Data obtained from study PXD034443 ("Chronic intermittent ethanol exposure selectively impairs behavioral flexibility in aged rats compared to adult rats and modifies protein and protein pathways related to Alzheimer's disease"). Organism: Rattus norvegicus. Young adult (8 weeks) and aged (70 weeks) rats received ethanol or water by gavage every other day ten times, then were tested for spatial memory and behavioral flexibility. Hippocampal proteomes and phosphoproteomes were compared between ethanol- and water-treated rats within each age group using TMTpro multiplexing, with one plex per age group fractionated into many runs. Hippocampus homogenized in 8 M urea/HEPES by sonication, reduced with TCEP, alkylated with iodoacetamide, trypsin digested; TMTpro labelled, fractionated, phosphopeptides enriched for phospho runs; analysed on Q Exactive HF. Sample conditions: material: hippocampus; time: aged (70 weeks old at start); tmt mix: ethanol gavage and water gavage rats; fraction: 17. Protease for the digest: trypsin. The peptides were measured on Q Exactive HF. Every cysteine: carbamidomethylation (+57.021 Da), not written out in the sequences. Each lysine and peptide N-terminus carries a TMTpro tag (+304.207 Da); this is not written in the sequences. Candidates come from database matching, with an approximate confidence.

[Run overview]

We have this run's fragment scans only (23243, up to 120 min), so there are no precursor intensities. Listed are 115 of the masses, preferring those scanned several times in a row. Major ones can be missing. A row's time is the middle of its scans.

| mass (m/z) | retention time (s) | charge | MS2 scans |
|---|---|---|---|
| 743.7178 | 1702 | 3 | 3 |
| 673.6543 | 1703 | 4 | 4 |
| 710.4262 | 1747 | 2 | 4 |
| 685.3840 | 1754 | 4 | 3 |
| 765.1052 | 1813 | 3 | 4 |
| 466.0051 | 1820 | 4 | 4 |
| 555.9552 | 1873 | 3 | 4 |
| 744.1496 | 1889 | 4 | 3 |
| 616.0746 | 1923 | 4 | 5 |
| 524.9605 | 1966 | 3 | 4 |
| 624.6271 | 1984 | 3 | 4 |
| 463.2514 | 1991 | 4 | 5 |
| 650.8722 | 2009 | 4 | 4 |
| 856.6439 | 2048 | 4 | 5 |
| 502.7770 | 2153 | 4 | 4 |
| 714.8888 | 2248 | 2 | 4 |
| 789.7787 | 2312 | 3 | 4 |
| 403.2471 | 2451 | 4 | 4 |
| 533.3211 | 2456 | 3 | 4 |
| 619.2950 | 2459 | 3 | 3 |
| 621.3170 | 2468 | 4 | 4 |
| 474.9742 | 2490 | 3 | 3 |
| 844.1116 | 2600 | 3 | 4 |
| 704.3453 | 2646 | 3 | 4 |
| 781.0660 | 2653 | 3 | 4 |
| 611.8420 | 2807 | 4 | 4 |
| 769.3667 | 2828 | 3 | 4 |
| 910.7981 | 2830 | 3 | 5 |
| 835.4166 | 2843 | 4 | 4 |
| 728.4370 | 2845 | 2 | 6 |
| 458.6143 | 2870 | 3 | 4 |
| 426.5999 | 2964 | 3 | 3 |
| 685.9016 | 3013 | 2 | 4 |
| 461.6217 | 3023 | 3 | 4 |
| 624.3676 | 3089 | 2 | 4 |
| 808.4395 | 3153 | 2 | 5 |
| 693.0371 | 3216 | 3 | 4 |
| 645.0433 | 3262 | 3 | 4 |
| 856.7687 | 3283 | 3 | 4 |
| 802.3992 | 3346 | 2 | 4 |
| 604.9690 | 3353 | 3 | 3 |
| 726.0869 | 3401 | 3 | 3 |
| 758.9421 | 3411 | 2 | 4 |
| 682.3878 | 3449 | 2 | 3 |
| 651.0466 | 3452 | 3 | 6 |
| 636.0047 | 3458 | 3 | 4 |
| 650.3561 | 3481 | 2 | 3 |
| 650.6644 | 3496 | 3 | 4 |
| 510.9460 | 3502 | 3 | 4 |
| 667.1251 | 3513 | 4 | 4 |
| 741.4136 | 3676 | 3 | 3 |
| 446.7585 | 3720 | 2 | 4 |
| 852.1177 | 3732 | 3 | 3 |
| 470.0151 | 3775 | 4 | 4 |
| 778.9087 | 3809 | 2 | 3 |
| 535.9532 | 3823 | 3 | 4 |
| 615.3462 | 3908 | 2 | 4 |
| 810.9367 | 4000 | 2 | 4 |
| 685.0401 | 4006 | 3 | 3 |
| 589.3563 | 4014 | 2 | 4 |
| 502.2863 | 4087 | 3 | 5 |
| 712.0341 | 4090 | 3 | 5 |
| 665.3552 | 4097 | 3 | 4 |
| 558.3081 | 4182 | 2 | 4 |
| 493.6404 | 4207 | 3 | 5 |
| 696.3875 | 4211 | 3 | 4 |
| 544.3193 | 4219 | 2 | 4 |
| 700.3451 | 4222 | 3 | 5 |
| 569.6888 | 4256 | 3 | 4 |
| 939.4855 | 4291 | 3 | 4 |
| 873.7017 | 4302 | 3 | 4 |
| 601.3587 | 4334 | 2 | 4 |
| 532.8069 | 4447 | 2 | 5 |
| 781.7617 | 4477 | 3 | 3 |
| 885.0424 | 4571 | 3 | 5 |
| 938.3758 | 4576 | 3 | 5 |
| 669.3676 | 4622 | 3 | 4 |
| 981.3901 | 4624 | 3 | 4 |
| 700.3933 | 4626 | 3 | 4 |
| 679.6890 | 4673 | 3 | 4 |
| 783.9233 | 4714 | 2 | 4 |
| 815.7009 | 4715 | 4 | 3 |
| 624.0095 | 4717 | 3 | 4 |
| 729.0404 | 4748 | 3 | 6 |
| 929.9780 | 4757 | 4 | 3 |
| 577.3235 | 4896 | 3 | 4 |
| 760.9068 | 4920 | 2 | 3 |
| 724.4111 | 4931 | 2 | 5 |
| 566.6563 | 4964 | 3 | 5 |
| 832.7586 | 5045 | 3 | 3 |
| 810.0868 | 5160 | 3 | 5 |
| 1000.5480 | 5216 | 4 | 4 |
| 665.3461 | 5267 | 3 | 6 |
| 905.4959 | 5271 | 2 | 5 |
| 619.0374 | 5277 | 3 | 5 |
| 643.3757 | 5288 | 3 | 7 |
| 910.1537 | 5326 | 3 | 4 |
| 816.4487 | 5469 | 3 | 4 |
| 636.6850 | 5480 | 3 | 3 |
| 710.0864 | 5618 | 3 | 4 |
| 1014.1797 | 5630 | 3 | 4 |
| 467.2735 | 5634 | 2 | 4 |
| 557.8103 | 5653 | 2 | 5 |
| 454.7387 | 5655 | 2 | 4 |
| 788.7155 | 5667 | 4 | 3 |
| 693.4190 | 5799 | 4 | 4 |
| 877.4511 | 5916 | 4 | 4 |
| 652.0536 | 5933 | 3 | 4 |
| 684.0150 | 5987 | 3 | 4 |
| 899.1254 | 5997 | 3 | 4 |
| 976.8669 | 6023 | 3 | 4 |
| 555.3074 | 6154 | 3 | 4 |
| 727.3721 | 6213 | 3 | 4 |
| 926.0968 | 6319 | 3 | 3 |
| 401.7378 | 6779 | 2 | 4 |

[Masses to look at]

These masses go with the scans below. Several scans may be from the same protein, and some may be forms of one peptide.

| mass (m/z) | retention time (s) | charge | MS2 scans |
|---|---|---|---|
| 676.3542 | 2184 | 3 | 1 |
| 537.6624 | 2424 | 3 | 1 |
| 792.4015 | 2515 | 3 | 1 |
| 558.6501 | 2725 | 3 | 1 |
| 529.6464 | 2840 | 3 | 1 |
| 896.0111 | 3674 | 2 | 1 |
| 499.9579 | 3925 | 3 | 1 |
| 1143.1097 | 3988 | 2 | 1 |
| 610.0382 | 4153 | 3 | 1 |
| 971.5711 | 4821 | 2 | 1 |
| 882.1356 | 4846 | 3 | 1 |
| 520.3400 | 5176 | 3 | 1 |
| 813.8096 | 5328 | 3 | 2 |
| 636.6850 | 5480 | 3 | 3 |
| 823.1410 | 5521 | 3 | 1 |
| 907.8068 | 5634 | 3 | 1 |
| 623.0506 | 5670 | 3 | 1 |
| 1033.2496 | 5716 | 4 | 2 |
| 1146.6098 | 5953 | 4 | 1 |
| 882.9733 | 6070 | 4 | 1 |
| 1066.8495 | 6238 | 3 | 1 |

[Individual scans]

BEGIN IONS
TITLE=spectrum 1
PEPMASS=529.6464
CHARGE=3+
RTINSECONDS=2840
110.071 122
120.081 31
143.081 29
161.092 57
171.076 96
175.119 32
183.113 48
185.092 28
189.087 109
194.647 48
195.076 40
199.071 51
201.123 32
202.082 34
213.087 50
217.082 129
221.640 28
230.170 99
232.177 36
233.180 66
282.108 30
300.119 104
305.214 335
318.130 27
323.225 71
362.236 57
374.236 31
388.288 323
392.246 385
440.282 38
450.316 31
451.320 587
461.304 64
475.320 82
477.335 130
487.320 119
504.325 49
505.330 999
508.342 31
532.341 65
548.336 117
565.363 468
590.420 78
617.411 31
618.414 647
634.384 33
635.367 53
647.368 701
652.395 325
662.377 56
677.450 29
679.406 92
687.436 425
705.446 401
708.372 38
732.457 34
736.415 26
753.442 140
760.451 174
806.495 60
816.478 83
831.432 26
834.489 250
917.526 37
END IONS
ID: SIISETSNK, 99%
From: Coiled-coil domain-containing protein 90B, mitochondrial (Ccdc90b, Q4V897)
Fragment assignments:
* 161.092 = internal TS-CO
* 171.076 = internal TS-H2O
* 183.113 = internal IS-H2O
* 189.087 = internal TS
* 199.071 = internal SE-H2O
* 201.123 = internal IS
* 202.082 = internal SN
* 217.082 = internal SE
* 300.119 = internal SET-H2O
* 305.214 = intact tag
* 318.130 = internal SET
* 392.246 = b1+
* 451.320 = y1+
* 477.335 = a2+
* 487.320 = b2-H2O+
* 505.330 = b2+
* 548.336 = y2-NH3+
* 565.363 = y2+
* 590.420 = a3+
* 618.414 = b3+
* 634.384 = y3-H2O+
* 635.367 = y3-NH3+
* 652.395 = y3+
* 677.450 = a4+
* 687.436 = b4-H2O+
* 705.446 = b4+
* 736.415 = y4-NH3+
* 753.442 = y4+
* 806.495 = a5+
* 816.478 = b5-H2O+
* 834.489 = b5+
* 917.526 = b6-H2O+

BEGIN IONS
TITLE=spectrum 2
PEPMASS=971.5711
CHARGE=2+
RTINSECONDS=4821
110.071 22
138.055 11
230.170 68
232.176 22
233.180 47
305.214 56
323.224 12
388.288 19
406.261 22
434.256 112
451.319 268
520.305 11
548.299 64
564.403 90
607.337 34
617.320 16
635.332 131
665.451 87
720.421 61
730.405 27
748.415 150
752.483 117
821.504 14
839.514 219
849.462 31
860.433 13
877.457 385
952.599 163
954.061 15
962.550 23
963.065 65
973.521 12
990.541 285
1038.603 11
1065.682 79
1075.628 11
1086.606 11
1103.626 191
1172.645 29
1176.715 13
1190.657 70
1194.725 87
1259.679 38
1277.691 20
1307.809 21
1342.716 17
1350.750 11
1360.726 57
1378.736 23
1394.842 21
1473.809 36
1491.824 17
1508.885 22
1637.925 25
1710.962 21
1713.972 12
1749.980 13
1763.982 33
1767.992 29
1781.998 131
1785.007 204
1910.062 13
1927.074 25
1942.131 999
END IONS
ID: ENSIEILSSTIK, 99%
From: CXXC motif containing zinc binding protein (Czib, Q498R7)
Fragment assignments:
* 305.214 = intact tag
* 406.261 = a1+
* 434.256 = b1+
* 451.319 = y1+
* 520.305 = a2+
* 548.299 = b2+
* 564.403 = y2+
* 607.337 = a3+
* 617.320 = b3-H2O+
* 635.332 = b3+
* 665.451 = y3+
* 720.421 = a4+
* 730.405 = b4-H2O+
* 748.415 = b4+
* 752.483 = y4+
* 821.504 = y5-H2O+
* 839.514 = y5+
* 849.462 = a5+
* 860.433 = b5-NH3+
* 877.457 = b5+
* 952.599 = y6+
* 962.550 = a6+
* 963.065 = prec-NH3++
* 973.521 = b6-NH3+
* 990.541 = b6+
* 1065.682 = y7+
* 1075.628 = a7+
* 1086.606 = b7-NH3+
* 1103.626 = b7+
* 1172.645 = b8-H2O+
* 1176.715 = y8-H2O+
* 1190.657 = b8+
* 1194.725 = y8+
* 1259.679 = b9-H2O+
* 1277.691 = b9+
* 1307.809 = y9+
* 1350.750 = a10+
* 1360.726 = b10-H2O+
* 1378.736 = b10+
* 1394.842 = y10+
* 1473.809 = b11-H2O+
* 1491.824 = b11+
* 1508.885 = y11+
* 1942.131 = prec+

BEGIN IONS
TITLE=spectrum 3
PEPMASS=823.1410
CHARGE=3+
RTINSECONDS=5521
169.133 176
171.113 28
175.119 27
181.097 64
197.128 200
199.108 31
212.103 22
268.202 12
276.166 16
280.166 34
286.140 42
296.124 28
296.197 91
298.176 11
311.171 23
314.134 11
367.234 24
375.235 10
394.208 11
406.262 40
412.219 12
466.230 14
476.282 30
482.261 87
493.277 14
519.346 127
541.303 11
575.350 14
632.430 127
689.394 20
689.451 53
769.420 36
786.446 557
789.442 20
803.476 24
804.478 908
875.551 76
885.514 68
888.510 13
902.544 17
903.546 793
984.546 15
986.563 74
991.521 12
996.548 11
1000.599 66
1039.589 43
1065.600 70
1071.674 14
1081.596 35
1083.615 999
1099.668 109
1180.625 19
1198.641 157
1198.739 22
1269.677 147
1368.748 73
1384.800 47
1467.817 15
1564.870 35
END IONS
ID: TLLGDVPVVADPTVPNVTVTR, 99%
From: Rho GDP dissociation inhibitor beta (Arhgdib, A0A8I5ZXI2)
Fragment assignments:
* 169.133 = internal VP-CO
* 171.113 = internal LG
* 175.119 = y1+
* 181.097 = internal PT-H2O
* 197.128 = internal VP
* 199.108 = internal PT
* 212.103 = internal PN
* 276.166 = y2+
* 280.166 = internal PTV-H2O
* 286.140 = internal LGD
* 296.124 = internal DPT-H2O
* 296.197 = internal VPV
* 298.176 = internal PTV
* 311.171 = internal VPN
* 314.134 = internal DPT
* 367.234 = internal PVVA
* 375.235 = y3+
* 406.262 = b1+
* 412.219 = internal TVPN
* 476.282 = y4+
* 482.261 = internal PVVAD
* 519.346 = b2+
* 575.350 = y5+
* 632.430 = b3+
* 689.394 = y6+
* 689.451 = b4+
* 769.420 = y7-NH3+
* 786.446 = y7+
* 804.478 = b5+
* 875.551 = a6+
* 885.514 = y8+
* 903.546 = b6+
* 986.563 = y9+
* 1000.599 = b7+
* 1065.600 = y10-H2O+
* 1071.674 = a8+
* 1083.615 = y10+
* 1099.668 = b8+
* 1180.625 = y11-H2O+
* 1198.641 = y11+
* 1198.739 = b9+
* 1269.677 = y12+
* 1368.748 = y13+
* 1384.800 = b11+
* 1467.817 = y14+
* 1564.870 = y15+
Likely interfering peptide: GEQLGVVTNWPPSLEAALQR, charge 3, m/z 823.79; its peaks: b5+ 789.442, b6+ 888.510, y9+ 984.546, y10+ 1081.596

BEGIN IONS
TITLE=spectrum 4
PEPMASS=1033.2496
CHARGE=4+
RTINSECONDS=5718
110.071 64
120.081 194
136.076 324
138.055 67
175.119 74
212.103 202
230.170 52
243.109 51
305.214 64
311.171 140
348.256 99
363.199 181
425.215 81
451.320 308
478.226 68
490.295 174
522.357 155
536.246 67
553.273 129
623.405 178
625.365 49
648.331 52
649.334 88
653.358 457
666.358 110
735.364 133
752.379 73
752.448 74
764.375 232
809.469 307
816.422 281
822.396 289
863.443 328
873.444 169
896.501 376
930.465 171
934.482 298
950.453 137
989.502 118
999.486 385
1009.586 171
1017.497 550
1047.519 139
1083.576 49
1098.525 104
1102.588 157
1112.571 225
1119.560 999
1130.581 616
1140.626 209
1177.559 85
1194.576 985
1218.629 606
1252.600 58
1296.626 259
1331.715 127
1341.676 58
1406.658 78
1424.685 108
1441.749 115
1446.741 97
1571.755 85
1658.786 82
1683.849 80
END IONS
ID: GQYYGGSLPNVNQIGSSSMDLSFQTPFQSSGLDTSR, 90%
From: CREB-regulated transcription coactivator 1 (Crtc1, Q157S1)
Fragment assignments:
* 120.081 = immonium F
* 136.076 = immonium Y
* 175.119 = y1+
* 212.103 = internal PN
* 243.109 = internal NQ
* 305.214 = intact tag
* 311.171 = internal PNV
* 363.199 = y3+
* 425.215 = internal PNVN
* 478.226 = y4+
* 490.295 = b2+
* 553.273 = internal PNVNQ
* 625.365 = a3+
* 648.331 = y6+
* 653.358 = b3+
* 666.358 = internal PNVNQI
* 735.364 = y7+
* 816.422 = b4+
* 822.396 = y8+
* 873.444 = b5+
* 930.465 = b6+
* 950.453 = y9+
* 989.502 = a7+
* 999.486 = b7-H2O+
* 1017.497 = b7+
* 1102.588 = a8+
* 1112.571 = b8-H2O+
* 1130.581 = b8+
* 1177.559 = y11-NH3+
* 1194.576 = y11+
* 1341.676 = b10+
* 1406.658 = y13-NH3+

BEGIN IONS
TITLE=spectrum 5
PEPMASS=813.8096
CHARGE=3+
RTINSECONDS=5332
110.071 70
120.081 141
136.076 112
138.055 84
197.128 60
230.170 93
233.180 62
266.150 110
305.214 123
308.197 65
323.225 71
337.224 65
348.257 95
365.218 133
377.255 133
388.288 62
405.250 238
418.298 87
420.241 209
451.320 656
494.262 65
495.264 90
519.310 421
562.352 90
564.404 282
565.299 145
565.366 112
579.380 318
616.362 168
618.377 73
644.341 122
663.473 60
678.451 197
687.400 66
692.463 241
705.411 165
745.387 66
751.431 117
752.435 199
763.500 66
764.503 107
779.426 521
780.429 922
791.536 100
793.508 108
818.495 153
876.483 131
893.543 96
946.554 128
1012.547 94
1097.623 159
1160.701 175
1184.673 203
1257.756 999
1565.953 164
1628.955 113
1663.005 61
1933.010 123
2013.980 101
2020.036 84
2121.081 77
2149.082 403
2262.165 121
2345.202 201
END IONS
ID: DVPYPPPLPPAVEAIQK, 99%
From: Prostaglandin reductase 2 (Ptgr2, Q5BK81)
Fragment assignments:
* 136.076 = immonium Y
* 266.150 = internal PPA
* 305.214 = intact tag
* 308.197 = internal PPL
* 365.218 = internal PPAV
* 405.250 = internal PPPL
* 420.241 = b1+
* 451.320 = y1+
* 494.262 = internal PPAVE
* 519.310 = b2+
* 562.352 = y2-NH3+
* 565.299 = internal PPAVEA
* 579.380 = y2+
* 616.362 = b3+
* 692.463 = y3+
* 751.431 = a4+
* 763.500 = y4+
* 779.426 = b4+
* 876.483 = b5+

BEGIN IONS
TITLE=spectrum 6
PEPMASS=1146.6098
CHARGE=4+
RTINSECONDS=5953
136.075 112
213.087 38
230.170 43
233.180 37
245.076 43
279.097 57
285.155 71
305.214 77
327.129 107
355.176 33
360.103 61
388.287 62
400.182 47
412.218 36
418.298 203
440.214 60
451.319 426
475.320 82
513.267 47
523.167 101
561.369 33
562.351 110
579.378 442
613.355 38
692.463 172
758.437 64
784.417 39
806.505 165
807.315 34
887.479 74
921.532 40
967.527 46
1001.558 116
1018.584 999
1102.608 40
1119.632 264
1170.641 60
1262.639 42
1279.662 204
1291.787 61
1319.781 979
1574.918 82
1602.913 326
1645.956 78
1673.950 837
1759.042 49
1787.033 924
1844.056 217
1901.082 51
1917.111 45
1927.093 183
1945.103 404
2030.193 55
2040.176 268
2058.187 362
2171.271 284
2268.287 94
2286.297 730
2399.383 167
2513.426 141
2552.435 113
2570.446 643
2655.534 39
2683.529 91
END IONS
ID: LGPGEEKPWAIGTLLDINGLYDEDVCTPDNLQK, 99%
From: Sphingomyelin phosphodiesterase 3 (Smpd3, O35049)
Fragment assignments:
* 136.075 = immonium Y
* 213.087 = internal PD
* 245.076 = internal DE
* 279.097 = internal YD
* 285.155 = internal ING
* 305.214 = intact tag
* 327.129 = internal PDN
* 355.176 = internal PWA
* 360.103 = internal DED
* 400.182 = internal DING
* 418.298 = b1+
* 440.214 = internal PDNL
* 451.319 = y1+
* 475.320 = b2+
* 523.167 = internal YDED
* 561.369 = y2-H2O+
* 562.351 = y2-NH3+
* 579.378 = y2+
* 692.463 = y3+
* 758.437 = b5+
* 806.505 = y4+
* 887.479 = b6+
* 921.532 = y5+
* 1001.558 = y6-NH3+
* 1018.584 = y6+
* 1102.608 = y7-NH3+
* 1119.632 = y7+
* 1262.639 = y8-NH3+
* 1279.662 = y8+
* 1291.787 = a7+
* 1319.781 = b7+
* 1574.918 = a9+
* 1602.913 = b9+
* 1645.956 = a10+
* 1673.950 = b10+
* 1759.042 = a11+
* 1787.033 = b11+
* 1844.056 = b12+
* 1917.111 = a13+
* 1927.093 = b13-H2O+
* 1945.103 = b13+
* 2030.193 = a14+
* 2040.176 = b14-H2O+
* 2058.187 = b14+
* 2171.271 = b15+
* 2268.287 = b16-H2O+
* 2286.297 = b16+
* 2399.383 = b17+
* 2513.426 = b18+
* 2552.435 = b19-H2O+
* 2570.446 = b19+
* 2655.534 = a20+
* 2683.529 = b20+

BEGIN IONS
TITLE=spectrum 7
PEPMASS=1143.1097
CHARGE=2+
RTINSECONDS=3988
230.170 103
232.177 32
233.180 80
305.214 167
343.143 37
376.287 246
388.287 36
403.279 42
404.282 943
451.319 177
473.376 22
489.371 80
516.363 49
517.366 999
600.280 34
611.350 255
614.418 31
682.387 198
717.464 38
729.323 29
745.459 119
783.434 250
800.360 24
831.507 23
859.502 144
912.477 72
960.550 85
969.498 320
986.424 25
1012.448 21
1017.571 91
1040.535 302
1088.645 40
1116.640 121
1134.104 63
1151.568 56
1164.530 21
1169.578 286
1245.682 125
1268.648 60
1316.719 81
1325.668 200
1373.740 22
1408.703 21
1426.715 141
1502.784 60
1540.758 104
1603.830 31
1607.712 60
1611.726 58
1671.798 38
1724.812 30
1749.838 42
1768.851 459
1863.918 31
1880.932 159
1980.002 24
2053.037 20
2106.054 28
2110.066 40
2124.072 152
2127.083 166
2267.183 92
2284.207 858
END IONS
ID: VLPMNTGVEAGETACK, 99%
From: Ornithine aminotransferase, mitochondrial (Oat, P04182)
Fragment assignments:
* 305.214 = intact tag
* 343.143 = internal PMN
* 376.287 = a1+
* 404.282 = b1+
* 451.319 = y1+
* 489.371 = a2+
* 517.366 = b2+
* 600.280 = internal PMNTGV
* 611.350 = y2+
* 614.418 = b3+
* 682.387 = y3+
* 717.464 = a4+
* 745.459 = b4+
* 783.434 = y4+
* 831.507 = a5+
* 859.502 = b5+
* 912.477 = y5+
* 960.550 = b6+
* 969.498 = y6+
* 1017.571 = b7+
* 1040.535 = y7+
* 1088.645 = a8+
* 1116.640 = b8+
* 1134.104 = prec-H2O++
* 1151.568 = y8-H2O+
* 1169.578 = y8+
* 1245.682 = b9+
* 1268.648 = y9+
* 1316.719 = b10+
* 1325.668 = y10+
* 1373.740 = b11+
* 1408.703 = y11-H2O+
* 1426.715 = y11+
* 1502.784 = b12+
* 1540.758 = y12+
* 1603.830 = b13+
* 1671.798 = y13+
* 1768.851 = y14+
* 1863.918 = y15-H2O+

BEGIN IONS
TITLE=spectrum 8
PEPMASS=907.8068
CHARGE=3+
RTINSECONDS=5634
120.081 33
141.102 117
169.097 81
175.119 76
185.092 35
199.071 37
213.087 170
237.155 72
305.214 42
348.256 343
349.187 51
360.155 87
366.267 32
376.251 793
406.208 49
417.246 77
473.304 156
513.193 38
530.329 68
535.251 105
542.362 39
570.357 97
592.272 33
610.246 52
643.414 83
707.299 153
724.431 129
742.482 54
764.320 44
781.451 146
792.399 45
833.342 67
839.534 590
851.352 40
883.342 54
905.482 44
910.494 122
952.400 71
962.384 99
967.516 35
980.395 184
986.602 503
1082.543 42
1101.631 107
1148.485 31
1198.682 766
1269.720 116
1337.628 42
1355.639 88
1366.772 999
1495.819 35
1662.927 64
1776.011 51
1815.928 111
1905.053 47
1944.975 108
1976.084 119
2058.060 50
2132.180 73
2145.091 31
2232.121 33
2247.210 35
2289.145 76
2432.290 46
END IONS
ID: APPPGGEGDGSEPAPDFPVLLLER, 99%
From: Phosphatidylinositol 3-kinase regulatory subunit beta (Pik3r2, Q63788)
Fragment assignments:
* 120.081 = immonium F
* 141.102 = internal PA-CO
* 169.097 = internal PA
* 175.119 = y1+
* 185.092 = internal PD-CO
* 213.087 = internal PD
* 305.214 = intact tag
* 348.256 = a1+
* 349.187 = internal PPPG
* 360.155 = internal PDF
* 376.251 = b1+
* 406.208 = internal PPPGG
* 417.246 = y3+
* 473.304 = b2+
* 513.193 = internal PGGEGD
* 530.329 = y4+
* 535.251 = internal PPPGGE
* 542.362 = a3+
* 570.357 = b3+
* 643.414 = y5+
* 724.431 = b5+
* 742.482 = y6+
* 781.451 = b6+
* 839.534 = y7+
* 910.494 = b7+
* 967.516 = b8+
* 986.602 = y8+
* 1082.543 = b9+
* 1101.631 = y9+
* 1198.682 = y10+
* 1269.720 = y11+
* 1337.628 = b12-H2O+
* 1355.639 = b12+
* 1366.772 = y12+
* 1495.819 = y13+

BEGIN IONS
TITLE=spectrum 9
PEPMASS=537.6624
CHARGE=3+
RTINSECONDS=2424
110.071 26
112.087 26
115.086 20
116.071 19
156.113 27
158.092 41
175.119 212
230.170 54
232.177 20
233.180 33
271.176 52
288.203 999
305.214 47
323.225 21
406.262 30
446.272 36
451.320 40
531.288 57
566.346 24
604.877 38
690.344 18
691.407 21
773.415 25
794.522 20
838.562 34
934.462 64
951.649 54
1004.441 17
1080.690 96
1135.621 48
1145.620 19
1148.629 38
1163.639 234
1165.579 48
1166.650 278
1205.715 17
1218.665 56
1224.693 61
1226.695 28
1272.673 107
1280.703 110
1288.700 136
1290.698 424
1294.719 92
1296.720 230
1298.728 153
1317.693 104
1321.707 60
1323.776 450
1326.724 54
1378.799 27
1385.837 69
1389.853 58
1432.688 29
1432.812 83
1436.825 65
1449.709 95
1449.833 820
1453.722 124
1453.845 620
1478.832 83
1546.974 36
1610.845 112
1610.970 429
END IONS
ID: TKLEQDLR, 99%
From: Phosphatidylinositol 3-kinase regulatory subunit beta (Pik3r2, Q63788)
Fragment assignments:
* 112.087 = immonium R-NH3
* 158.092 = y1-NH3+
* 175.119 = y1+
* 271.176 = y2-NH3+
* 288.203 = y2+
* 305.214 = intact tag
* 406.262 = b1+
* 531.288 = y4+
* 604.877 = b5++
* 773.415 = y6+
* 838.562 = b2+
* 951.649 = b3+
* 1080.690 = b4+
* 1205.715 = y7+
* 1323.776 = b6+
* 1610.970 = prec+

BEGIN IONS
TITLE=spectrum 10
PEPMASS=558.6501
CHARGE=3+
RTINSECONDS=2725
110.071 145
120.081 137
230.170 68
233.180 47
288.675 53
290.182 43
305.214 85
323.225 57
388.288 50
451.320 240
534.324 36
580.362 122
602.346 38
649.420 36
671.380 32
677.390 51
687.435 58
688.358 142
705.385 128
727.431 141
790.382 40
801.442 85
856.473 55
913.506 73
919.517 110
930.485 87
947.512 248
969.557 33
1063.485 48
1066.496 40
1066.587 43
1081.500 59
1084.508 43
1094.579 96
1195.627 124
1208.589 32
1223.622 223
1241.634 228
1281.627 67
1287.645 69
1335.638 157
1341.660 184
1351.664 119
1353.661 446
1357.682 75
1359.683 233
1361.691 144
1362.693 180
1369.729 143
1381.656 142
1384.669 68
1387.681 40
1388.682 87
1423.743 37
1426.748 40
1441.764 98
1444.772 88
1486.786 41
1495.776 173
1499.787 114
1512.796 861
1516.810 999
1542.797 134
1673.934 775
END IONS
ID: RDELEFEK, 99%
From: Fasciculation and elongation protein zeta-1 (Fez1, P97577) (or a close relative)
Fragment assignments:
* 120.081 = immonium F
* 288.675 = b2++
* 305.214 = intact tag
* 451.320 = y1+
* 580.362 = y2+
* 677.390 = a3+
* 688.358 = b3-NH3+
* 705.385 = b3+
* 727.431 = y3+
* 801.442 = b4-NH3+
* 856.473 = y4+
* 919.517 = a5+
* 930.485 = b5-NH3+
* 947.512 = b5+
* 969.557 = y5+
* 1066.587 = a6+
* 1094.579 = b6+
* 1195.627 = a7+
* 1223.622 = b7+
* 1673.934 = prec+

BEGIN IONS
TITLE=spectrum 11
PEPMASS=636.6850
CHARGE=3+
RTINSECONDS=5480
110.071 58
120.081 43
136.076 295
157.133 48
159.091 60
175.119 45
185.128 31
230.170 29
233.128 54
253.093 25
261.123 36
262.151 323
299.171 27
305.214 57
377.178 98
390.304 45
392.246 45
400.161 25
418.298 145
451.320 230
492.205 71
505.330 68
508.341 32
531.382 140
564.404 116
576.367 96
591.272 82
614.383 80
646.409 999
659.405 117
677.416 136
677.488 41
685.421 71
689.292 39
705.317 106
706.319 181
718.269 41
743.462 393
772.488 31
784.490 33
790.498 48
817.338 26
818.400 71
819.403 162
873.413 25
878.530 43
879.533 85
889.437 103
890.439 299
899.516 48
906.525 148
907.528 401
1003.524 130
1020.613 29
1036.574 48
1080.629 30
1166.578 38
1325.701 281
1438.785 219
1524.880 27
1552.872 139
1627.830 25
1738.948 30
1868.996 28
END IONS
ID: LLDPYIALNVDDSR, 99%
From: Protein kinase C epsilon type (Prkce, P09216)
Fragment assignments:
* 136.076 = immonium Y
* 157.133 = internal IA-CO
* 175.119 = y1+
* 185.128 = internal IA
* 233.128 = internal PY-CO
* 261.123 = internal PY
* 262.151 = y2+
* 299.171 = internal ALN
* 305.214 = intact tag
* 377.178 = y3+
* 390.304 = a1+
* 418.298 = b1+
* 492.205 = y4+
* 531.382 = b2+
* 591.272 = y5+
* 646.409 = b3+
* 705.317 = y6+
* 743.462 = b4+
* 818.400 = y7+
* 878.530 = a5+
* 889.437 = y8+
* 906.525 = b5+

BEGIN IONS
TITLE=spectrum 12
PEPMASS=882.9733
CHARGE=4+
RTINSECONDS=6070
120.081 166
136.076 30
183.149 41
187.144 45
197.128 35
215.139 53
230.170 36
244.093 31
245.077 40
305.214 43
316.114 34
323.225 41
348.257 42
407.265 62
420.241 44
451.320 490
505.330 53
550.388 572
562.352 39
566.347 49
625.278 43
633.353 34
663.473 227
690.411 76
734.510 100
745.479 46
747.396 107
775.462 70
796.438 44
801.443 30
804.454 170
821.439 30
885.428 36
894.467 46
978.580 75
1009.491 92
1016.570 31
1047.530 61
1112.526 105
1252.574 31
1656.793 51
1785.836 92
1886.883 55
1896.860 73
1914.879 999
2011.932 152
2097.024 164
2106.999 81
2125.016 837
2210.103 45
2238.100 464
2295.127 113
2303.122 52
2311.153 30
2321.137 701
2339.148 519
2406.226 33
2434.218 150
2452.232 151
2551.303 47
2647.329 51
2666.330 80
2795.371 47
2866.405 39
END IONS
ID: DVNNFDQDFTREEPILTLVDEAIVK, 99%
From: Protein kinase C epsilon type (Prkce, P09216)
Fragment assignments:
* 120.081 = immonium F
* 187.144 = internal LT-CO
* 197.128 = internal LT-H2O
* 215.139 = internal LT
* 244.093 = internal DQ
* 245.077 = internal DE
* 305.214 = intact tag
* 316.114 = internal DEA
* 420.241 = b1+
* 451.320 = y1+
* 550.388 = y2+
* 633.353 = b3+
* 663.473 = y3+
* 734.510 = y4+
* 747.396 = b4+
* 894.467 = b5+
* 978.580 = y6+
* 1009.491 = b6+
* 1252.574 = b8+
* 1656.793 = b11+
* 1785.836 = b12+
* 1886.883 = a13+
* 1896.860 = b13-H2O+
* 1914.879 = b13+
* 2011.932 = b14+
* 2097.024 = a15+
* 2106.999 = b15-H2O+
* 2125.016 = b15+
* 2210.103 = a16+
* 2238.100 = b16+
* 2311.153 = a17+
* 2321.137 = b17-H2O+
* 2339.148 = b17+
* 2434.218 = b18-H2O+
* 2452.232 = b18+
* 2551.303 = b19+
* 2666.330 = b20+
* 2795.371 = b21+
* 2866.405 = b22+

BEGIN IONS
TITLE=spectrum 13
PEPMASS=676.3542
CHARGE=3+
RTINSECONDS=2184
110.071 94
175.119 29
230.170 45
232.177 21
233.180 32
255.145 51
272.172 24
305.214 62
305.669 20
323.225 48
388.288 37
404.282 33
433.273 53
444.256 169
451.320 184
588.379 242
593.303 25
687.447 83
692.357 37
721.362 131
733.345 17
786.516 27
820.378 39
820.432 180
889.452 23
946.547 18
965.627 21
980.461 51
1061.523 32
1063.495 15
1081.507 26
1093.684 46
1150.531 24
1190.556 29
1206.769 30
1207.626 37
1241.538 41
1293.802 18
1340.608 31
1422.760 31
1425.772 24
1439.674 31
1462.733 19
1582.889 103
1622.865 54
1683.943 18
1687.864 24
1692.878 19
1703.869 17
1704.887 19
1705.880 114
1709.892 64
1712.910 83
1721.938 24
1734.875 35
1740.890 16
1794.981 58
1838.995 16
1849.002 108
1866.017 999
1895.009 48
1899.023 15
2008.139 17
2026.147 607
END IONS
ID: QCQVCTCVVHK, 99%
From: Protein kinase C epsilon type (Prkce, P09216) (or a close relative)
Fragment assignments:
* 110.071 = immonium H
* 305.214 = intact tag
* 433.273 = b1+
* 451.320 = y1+
* 588.379 = y2+
* 593.303 = b2+
* 687.447 = y3+
* 721.362 = b3+
* 786.516 = y4+
* 820.432 = b4+
* 946.547 = y5+
* 980.461 = b5+
* 1063.495 = b6-H2O+
* 1081.507 = b6+
* 1207.626 = y7+
* 1241.538 = b7+
* 1340.608 = b8+
* 1439.674 = b9+

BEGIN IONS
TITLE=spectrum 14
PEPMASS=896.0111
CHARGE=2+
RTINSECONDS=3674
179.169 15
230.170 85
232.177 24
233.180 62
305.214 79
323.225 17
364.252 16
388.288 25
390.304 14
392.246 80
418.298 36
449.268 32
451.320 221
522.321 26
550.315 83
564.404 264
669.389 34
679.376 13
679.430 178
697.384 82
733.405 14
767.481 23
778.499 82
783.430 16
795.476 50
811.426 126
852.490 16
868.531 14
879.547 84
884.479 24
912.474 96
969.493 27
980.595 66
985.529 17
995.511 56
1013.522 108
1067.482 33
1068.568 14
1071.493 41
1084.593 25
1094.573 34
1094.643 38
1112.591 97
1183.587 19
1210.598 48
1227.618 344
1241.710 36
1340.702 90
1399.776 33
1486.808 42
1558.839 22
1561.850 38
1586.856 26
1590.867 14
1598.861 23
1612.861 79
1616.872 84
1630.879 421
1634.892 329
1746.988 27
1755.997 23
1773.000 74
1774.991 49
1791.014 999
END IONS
ID: SGTFNTTVDIK, 99%
From: Dynamin-like GTPase OPA1, mitochondrial (Opa1, Q2TA68)
Fragment assignments:
* 305.214 = intact tag
* 364.252 = a1+
* 392.246 = b1+
* 449.268 = b2+
* 451.320 = y1+
* 522.321 = a3+
* 550.315 = b3+
* 564.404 = y2+
* 669.389 = a4+
* 679.376 = b4-H2O+
* 679.430 = y3+
* 697.384 = b4+
* 778.499 = y4+
* 783.430 = a5+
* 811.426 = b5+
* 879.547 = y5+
* 884.479 = a6+
* 912.474 = b6+
* 980.595 = y6+
* 985.529 = a7+
* 995.511 = b7-H2O+
* 1013.522 = b7+
* 1084.593 = a8+
* 1094.573 = b8-H2O+
* 1094.643 = y7+
* 1112.591 = b8+
* 1210.598 = b9-NH3+
* 1227.618 = b9+
* 1241.710 = y8+
* 1340.702 = b10+
* 1399.776 = y10+
* 1791.014 = prec+

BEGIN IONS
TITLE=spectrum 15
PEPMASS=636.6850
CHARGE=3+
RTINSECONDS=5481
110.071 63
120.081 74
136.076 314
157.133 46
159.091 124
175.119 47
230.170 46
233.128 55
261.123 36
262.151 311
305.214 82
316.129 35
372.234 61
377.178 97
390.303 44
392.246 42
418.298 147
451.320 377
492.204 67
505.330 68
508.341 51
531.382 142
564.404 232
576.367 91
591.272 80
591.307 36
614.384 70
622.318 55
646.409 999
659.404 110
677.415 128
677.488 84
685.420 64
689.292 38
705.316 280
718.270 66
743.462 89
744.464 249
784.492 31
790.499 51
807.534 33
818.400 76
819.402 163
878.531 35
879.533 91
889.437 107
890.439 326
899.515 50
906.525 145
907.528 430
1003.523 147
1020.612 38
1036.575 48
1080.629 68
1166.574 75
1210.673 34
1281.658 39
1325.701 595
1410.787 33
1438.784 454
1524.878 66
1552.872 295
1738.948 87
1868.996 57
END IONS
Same precursor as scan 11 and at about the same time. Shared peaks include scan 11's y1+, y2+, y3+, y4+, y5+, y6+, y7+ and y8+.
ID: LLDPYIALNVDDSR, 99%
From: Protein kinase C epsilon type (Prkce, P09216)
Fragment assignments:
* 136.076 = immonium Y
* 175.119 = y1+
* 262.151 = y2+
* 305.214 = intact tag
* 377.178 = y3+
* 390.303 = a1+
* 418.298 = b1+
* 492.204 = y4+
* 531.382 = b2+
* 591.272 = y5+
* 646.409 = b3+
* 705.316 = y6+
* 743.462 = b4+
* 818.400 = y7+
* 878.531 = a5+
* 889.437 = y8+
* 906.525 = b5+

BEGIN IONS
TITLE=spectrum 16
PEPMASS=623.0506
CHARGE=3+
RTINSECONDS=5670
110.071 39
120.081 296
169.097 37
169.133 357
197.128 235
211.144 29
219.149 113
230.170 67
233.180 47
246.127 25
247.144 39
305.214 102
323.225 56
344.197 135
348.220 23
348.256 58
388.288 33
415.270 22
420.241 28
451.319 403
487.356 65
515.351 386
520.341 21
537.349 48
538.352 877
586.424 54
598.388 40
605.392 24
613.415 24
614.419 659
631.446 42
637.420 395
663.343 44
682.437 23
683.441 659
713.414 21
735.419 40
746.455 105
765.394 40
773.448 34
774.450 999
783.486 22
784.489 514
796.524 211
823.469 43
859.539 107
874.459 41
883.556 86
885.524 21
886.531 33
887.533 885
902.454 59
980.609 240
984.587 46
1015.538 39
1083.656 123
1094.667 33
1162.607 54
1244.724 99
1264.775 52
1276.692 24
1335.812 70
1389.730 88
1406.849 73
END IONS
ID: PLVCLPVFVSK, 99%
From: Ester hydrolase C11orf54 homolog (Q5U2Q3)
Fragment assignments:
* 120.081 = immonium F
* 169.133 = internal PV-CO
* 197.128 = internal PV
* 211.144 = internal LP
* 219.149 = internal VF-CO
* 247.144 = internal VF
* 305.214 = intact tag
* 344.197 = internal PVF
* 451.319 = y1+
* 487.356 = a2+
* 515.351 = b2+
* 520.341 = y2-H2O+
* 538.352 = y2+
* 586.424 = a3+
* 614.419 = b3+
* 637.420 = y3+
* 746.455 = a4+
* 774.450 = b4+
* 784.489 = y4+
* 859.539 = a5+
* 883.556 = y5+
* 887.533 = b5+
* 980.609 = y6+
* 984.587 = b6+
* 1083.656 = b7+

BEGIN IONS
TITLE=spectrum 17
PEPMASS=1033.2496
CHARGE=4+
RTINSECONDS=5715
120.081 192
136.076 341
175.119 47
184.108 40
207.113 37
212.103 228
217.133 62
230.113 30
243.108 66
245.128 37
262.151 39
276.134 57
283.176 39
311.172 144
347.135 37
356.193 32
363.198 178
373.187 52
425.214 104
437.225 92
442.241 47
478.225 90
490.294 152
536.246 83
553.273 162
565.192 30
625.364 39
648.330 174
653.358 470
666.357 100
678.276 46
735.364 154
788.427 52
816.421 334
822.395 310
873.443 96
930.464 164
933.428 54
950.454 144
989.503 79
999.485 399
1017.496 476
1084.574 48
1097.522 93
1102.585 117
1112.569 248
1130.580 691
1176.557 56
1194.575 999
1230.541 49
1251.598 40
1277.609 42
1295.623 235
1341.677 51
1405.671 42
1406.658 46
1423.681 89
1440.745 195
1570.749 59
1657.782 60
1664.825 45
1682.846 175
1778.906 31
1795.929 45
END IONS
The same precursor as scan 4 and at about the same time. The peaks in common include scan 4's y1+, y3+, y4+, y6+, y7+, y8+, y9+ and y11+.
ID: GQYYGGSLPNVNQIGSSSMDLSFQTPFQSSGLDTSR, 99%
From: CREB-regulated transcription coactivator 1 (Crtc1, Q157S1)
Fragment assignments:
* 120.081 = immonium F
* 136.076 = immonium Y
* 175.119 = y1+
* 184.108 = internal PN-CO
* 212.103 = internal PN
* 217.133 = internal PF-CO
* 230.113 = internal QT
* 243.108 = internal NQ
* 245.128 = internal PF
* 262.151 = y2+
* 276.134 = internal FQ
* 311.172 = internal PNV
* 356.193 = internal NQI
* 363.198 = y3+
* 373.187 = internal PFQ
* 425.214 = internal PNVN
* 478.225 = y4+
* 490.294 = b2+
* 553.273 = internal PNVNQ
* 625.364 = a3+
* 648.330 = y6+
* 653.358 = b3+
* 666.357 = internal PNVNQI
* 735.364 = y7+
* 788.427 = a4+
* 816.421 = b4+
* 822.395 = y8+
* 873.443 = b5+
* 930.464 = b6+
* 933.428 = y9-NH3+
* 950.454 = y9+
* 989.503 = a7+
* 999.485 = b7-H2O+
* 1017.496 = b7+
* 1097.522 = y10+
* 1102.585 = a8+
* 1112.569 = b8-H2O+
* 1130.580 = b8+
* 1176.557 = y11-H2O+
* 1194.575 = y11+
* 1277.609 = y12-H2O+
* 1295.623 = y12+
* 1341.677 = b10+
* 1405.671 = y13-H2O+
* 1406.658 = y13-NH3+
* 1423.681 = y13+
* 1440.745 = b11+
* 1570.749 = y14+
* 1657.782 = y15+
* 1664.825 = b13-H2O+
* 1682.846 = b13+
* 1778.906 = b14-NH3+
* 1795.929 = b14+

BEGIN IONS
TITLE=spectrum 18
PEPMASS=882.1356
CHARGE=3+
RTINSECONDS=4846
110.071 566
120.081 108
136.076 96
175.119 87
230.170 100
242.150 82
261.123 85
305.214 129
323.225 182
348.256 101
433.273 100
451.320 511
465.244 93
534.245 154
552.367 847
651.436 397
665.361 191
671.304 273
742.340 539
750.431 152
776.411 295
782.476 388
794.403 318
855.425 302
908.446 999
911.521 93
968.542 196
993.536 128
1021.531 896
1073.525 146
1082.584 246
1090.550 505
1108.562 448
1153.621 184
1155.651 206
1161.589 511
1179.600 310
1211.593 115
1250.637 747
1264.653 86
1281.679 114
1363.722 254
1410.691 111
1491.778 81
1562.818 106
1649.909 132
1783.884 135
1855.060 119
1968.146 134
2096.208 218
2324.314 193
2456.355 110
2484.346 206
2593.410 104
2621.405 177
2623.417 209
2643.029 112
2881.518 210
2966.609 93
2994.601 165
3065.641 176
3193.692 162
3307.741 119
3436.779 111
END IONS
ID: CLSENISAAIQANGEMVTK, 99%
From: Exportin-1 (Xpo1, Q80U96)
Fragment assignments:
* 242.150 = internal IQ
* 305.214 = intact tag
* 451.320 = y1+
* 465.244 = b1+
* 552.367 = y2+
* 651.436 = y3+
* 665.361 = b3+
* 782.476 = y4+
* 794.403 = b4+
* 908.446 = b5+
* 911.521 = y5+
* 968.542 = y6+
* 993.536 = a6+
* 1021.531 = b6+
* 1082.584 = y7+
* 1090.550 = b7-H2O+
* 1108.562 = b7+
* 1153.621 = y8+
* 1161.589 = b8-H2O+
* 1179.600 = b8+
* 1250.637 = b9+
* 1264.653 = y9-NH3+
* 1281.679 = y9+
* 1363.722 = b10+
* 1491.778 = b11+
* 1562.818 = b12+

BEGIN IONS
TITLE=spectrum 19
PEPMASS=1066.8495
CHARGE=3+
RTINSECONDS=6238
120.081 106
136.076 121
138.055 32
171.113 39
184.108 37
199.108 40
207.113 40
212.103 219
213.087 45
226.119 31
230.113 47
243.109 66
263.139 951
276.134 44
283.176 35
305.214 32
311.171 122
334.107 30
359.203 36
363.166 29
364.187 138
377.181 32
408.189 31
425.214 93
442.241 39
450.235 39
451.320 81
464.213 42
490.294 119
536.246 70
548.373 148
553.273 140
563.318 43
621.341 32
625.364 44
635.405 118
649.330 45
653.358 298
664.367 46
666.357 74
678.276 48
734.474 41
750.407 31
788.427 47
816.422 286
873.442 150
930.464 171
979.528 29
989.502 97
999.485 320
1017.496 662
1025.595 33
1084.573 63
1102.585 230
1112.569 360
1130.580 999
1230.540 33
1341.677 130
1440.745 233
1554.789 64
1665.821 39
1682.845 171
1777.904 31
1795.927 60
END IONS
Compared with scan 4, the neutral mass is about 931.44 Da lighter. Recurring here: that scan's b2+, b3+, b4+, b5+, b6+, b7+, b8+ and b10+. Shifted by that mass: scan 4's y11+ to 263.139 (y2+ here).
ID: GQYYGGSLPNVNQIGSSSMDLSFQTPF, 99%
From: CREB-regulated transcription coactivator 1 (Crtc1, Q157S1)
Fragment assignments:
* 120.081 = immonium F
* 136.076 = immonium Y
* 171.113 = internal IG
* 184.108 = internal PN-CO
* 199.108 = internal TP
* 212.103 = internal PN
* 230.113 = internal QT
* 243.109 = internal NQ
* 263.139 = y2+
* 276.134 = internal FQ
* 305.214 = intact tag
* 311.171 = internal PNV
* 334.107 = internal SMD
* 363.166 = internal SFQ
* 364.187 = y3+
* 377.181 = internal FQT
* 425.214 = internal PNVN
* 464.213 = internal SFQT
* 490.294 = b2+
* 553.273 = internal PNVNQ
* 625.364 = a3+
* 653.358 = b3+
* 666.357 = internal PNVNQI
* 788.427 = a4+
* 816.422 = b4+
* 873.442 = b5+
* 930.464 = b6+
* 989.502 = a7+
* 999.485 = b7-H2O+
* 1017.496 = b7+
* 1102.585 = a8+
* 1112.569 = b8-H2O+
* 1130.580 = b8+
* 1341.677 = b10+
* 1440.745 = b11+
* 1554.789 = b12+
* 1665.821 = b13-NH3+
* 1682.845 = b13+
* 1777.904 = b14-H2O+
* 1795.927 = b14+

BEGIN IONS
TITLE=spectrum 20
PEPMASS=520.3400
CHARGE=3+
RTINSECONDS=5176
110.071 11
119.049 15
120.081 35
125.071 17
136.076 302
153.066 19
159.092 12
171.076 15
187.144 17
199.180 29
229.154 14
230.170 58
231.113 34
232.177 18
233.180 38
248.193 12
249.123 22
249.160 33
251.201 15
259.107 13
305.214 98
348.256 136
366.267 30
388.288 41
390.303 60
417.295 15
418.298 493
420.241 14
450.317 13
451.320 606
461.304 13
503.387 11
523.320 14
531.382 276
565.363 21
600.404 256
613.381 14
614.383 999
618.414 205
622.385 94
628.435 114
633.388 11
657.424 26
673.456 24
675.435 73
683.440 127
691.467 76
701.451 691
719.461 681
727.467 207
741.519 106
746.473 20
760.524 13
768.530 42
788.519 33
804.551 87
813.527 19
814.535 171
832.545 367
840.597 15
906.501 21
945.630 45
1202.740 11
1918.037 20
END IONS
ID: LISTLIYK, 99%
From: Exportin-1 (Xpo1, Q80U96)
Fragment assignments:
* 136.076 = immonium Y
* 305.214 = intact tag
* 390.303 = a1+
* 418.298 = b1+
* 451.320 = y1+
* 503.387 = a2+
* 531.382 = b2+
* 600.404 = b3-H2O+
* 614.383 = y2+
* 618.414 = b3+
* 691.467 = a4+
* 701.451 = b4-H2O+
* 719.461 = b4+
* 727.467 = y3+
* 804.551 = a5+
* 814.535 = b5-H2O+
* 832.545 = b5+
* 945.630 = b6+

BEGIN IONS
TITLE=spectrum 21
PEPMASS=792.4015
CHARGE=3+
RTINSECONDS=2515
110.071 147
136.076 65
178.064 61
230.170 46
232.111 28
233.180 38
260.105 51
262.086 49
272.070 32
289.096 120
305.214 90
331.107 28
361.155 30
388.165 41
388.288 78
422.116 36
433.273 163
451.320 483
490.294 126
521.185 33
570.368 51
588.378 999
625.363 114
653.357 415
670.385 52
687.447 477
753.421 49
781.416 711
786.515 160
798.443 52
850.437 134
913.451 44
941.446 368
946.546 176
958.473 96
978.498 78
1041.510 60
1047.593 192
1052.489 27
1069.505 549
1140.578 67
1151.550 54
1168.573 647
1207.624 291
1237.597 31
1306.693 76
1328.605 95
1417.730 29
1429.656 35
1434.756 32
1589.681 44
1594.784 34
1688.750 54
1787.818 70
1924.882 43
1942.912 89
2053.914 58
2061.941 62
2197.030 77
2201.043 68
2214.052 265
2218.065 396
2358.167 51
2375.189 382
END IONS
Compared with scan 13, the neutral mass is about 348.14 Da heavier. Recurring here: that scan's b1+, y1+, y2+, y3+, y4+, y5+ and y7+. Shifted by that mass: scan 13's b2+ to 941.446 (b5+ here), b3+ to 1069.505 (b6+ here), b4+ to 1168.573 (b7+ here), b5+ to 1328.605 (b8+ here), b6+ to 1429.656 (b9+ here).
ID: QGYQCQVCTCVVHK, 99%
From: Protein kinase C epsilon type (Prkce, P09216) (or a close relative)
Fragment assignments:
* 110.071 = immonium H
* 136.076 = immonium Y
* 232.111 = internal VC-CO
* 260.105 = internal VC
* 262.086 = internal CT
* 289.096 = internal QC
* 305.214 = intact tag
* 361.155 = internal VCT
* 388.165 = internal CQV
* 422.116 = internal CTC
* 433.273 = b1+
* 451.320 = y1+
* 490.294 = b2+
* 521.185 = internal VCTC
* 570.368 = y2-H2O+
* 588.378 = y2+
* 625.363 = a3+
* 653.357 = b3+
* 687.447 = y3+
* 753.421 = a4+
* 781.416 = b4+
* 786.515 = y4+
* 913.451 = a5+
* 941.446 = b5+
* 946.546 = y5+
* 1041.510 = a6+
* 1047.593 = y6+
* 1069.505 = b6+
* 1140.578 = a7+
* 1151.550 = b7-NH3+
* 1168.573 = b7+
* 1207.624 = y7+
* 1306.693 = y8+
* 1328.605 = b8+
* 1417.730 = y9-NH3+
* 1429.656 = b9+
* 1434.756 = y9+
* 1589.681 = b10+
* 1594.784 = y10+
* 1688.750 = b11+
* 1787.818 = b12+
* 1924.882 = b13+
* 1942.912 = y13+
* 2375.189 = prec+

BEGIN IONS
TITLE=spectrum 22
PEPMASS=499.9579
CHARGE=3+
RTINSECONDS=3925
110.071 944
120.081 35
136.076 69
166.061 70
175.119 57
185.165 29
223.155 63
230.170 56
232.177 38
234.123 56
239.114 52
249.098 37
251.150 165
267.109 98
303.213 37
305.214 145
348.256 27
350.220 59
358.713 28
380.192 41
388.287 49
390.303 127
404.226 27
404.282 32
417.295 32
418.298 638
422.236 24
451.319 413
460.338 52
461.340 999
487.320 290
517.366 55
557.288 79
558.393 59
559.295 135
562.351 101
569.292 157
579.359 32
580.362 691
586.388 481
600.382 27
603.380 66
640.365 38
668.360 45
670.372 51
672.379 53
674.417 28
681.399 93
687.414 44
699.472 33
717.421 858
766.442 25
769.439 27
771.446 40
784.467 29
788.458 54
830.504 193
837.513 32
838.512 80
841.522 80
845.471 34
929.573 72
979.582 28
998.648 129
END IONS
ID: IQGEYTLTLR, 50%
From: Phosphatidylinositol 3-kinase regulatory subunit beta (Pik3r2, Q63788), if the peptide is right
Fragment assignments:
* 136.076 = immonium Y
* 175.119 = y1+
* 305.214 = intact tag
* 390.303 = a1+
* 418.298 = b1+
* 603.380 = b3+
* 766.442 = y6+

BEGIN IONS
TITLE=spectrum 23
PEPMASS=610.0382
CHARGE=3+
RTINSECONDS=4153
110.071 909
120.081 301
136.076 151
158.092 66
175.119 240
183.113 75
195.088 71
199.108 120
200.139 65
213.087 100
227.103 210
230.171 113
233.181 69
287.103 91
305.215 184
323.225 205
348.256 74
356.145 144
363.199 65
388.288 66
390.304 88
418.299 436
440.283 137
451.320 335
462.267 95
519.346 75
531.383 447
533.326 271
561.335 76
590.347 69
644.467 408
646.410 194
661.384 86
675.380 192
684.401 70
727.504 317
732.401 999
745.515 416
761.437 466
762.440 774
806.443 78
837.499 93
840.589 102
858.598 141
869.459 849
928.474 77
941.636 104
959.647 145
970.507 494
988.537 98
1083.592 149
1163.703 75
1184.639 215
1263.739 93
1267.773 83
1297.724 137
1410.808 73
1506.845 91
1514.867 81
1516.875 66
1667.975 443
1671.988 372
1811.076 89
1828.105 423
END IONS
ID: LILTLTHGNVVSTR, 99%
From: Fatty acid-binding protein, heart (Fabp3, P07483)
Fragment assignments:
* 110.071 = immonium H
* 158.092 = y1-NH3+
* 175.119 = y1+
* 195.088 = internal HG
* 305.215 = intact tag
* 363.199 = y3+
* 390.304 = a1+
* 418.299 = b1+
* 462.267 = y4+
* 531.383 = b2+
* 561.335 = y5+
* 644.467 = b3+
* 675.380 = y6+
* 727.504 = b4-H2O+
* 732.401 = y7+
* 745.515 = b4+
* 840.589 = b5-H2O+
* 858.598 = b5+
* 869.459 = y8+
* 941.636 = b6-H2O+
* 959.647 = b6+
* 970.507 = y9+
* 1083.592 = y10+
* 1184.639 = y11+
* 1267.773 = b9+
* 1297.724 = y12+
* 1410.808 = y13+
* 1828.105 = prec+

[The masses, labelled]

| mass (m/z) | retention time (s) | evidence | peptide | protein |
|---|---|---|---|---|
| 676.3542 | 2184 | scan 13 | QCQVCTCVVHK | Prkce (or a close relative) |
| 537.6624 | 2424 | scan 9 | TKLEQDLR | Pik3r2 |
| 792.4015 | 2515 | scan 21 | QGYQCQVCTCVVHK | Prkce (or a close relative) |
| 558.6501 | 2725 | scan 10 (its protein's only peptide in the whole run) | RDELEFEK | Fez1 (or a close relative) (rests on one peptide) |
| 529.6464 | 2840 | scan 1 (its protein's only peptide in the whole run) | SIISETSNK | Ccdc90b (rests on one peptide) |
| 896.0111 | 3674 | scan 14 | SGTFNTTVDIK | Opa1 |
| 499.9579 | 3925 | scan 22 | IQGEYTLTLR (uncertain) | Pik3r2, if the peptide is right |
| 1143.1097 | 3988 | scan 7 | VLPMNTGVEAGETACK | Oat |
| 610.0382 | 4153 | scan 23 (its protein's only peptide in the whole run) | LILTLTHGNVVSTR | Fabp3 (rests on one peptide) |
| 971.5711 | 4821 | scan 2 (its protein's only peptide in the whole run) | ENSIEILSSTIK | Czib (rests on one peptide) |
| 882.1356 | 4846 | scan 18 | CLSENISAAIQANGEMVTK | Xpo1 |
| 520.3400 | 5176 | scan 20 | LISTLIYK | Xpo1 |
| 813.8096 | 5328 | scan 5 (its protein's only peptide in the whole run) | DVPYPPPLPPAVEAIQK | Ptgr2 (rests on one peptide) |
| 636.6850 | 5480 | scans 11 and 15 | LLDPYIALNVDDSR | Prkce |
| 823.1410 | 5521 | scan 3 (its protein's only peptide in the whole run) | TLLGDVPVVADPTVPNVTVTR | Arhgdib (rests on one peptide) |
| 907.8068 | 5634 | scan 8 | APPPGGEGDGSEPAPDFPVLLLER | Pik3r2 |
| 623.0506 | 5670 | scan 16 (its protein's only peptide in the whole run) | PLVCLPVFVSK | Ester hydrolase C11orf54 homolog (Q5U2Q3) (rests on one peptide) |
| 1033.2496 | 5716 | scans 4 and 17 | GQYYGGSLPNVNQIGSSSMDLSFQTPFQSSGLDTSR | Crtc1 |
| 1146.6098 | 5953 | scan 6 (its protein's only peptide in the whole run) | LGPGEEKPWAIGTLLDINGLYDEDVCTPDNLQK | Smpd3 (rests on one peptide) |
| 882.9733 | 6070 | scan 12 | DVNNFDQDFTREEPILTLVDEAIVK | Prkce |
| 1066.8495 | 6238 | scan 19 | GQYYGGSLPNVNQIGSSSMDLSFQTPF | Crtc1 |

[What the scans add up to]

- Scans 4, 17 and 19: 2 peptides of CREB-regulated transcription coactivator 1 (Crtc1, Q157S1). These scans cover residues 58-93 of its 630 residues.
- Scans 8 and 9: 2 peptides of Phosphatidylinositol 3-kinase regulatory subunit beta (Pik3r2, Q63788). These scans cover residues 257-280 and 534-541 of its 722 residues. Scan 22 may belong here too.
- Scans 11, 12, 13, 15 and 21: 4 peptides of Protein kinase C epsilon type (Prkce, P09216). These scans cover residues 37-50, 197-210 and 694-718 of its 737 residues. 2 of the peptides could also come from a close relative.
- Scans 18 and 20: 2 peptides of Exportin-1 (Xpo1, Q80U96). These scans cover residues 246-253 and 723-741 of its 1071 residues.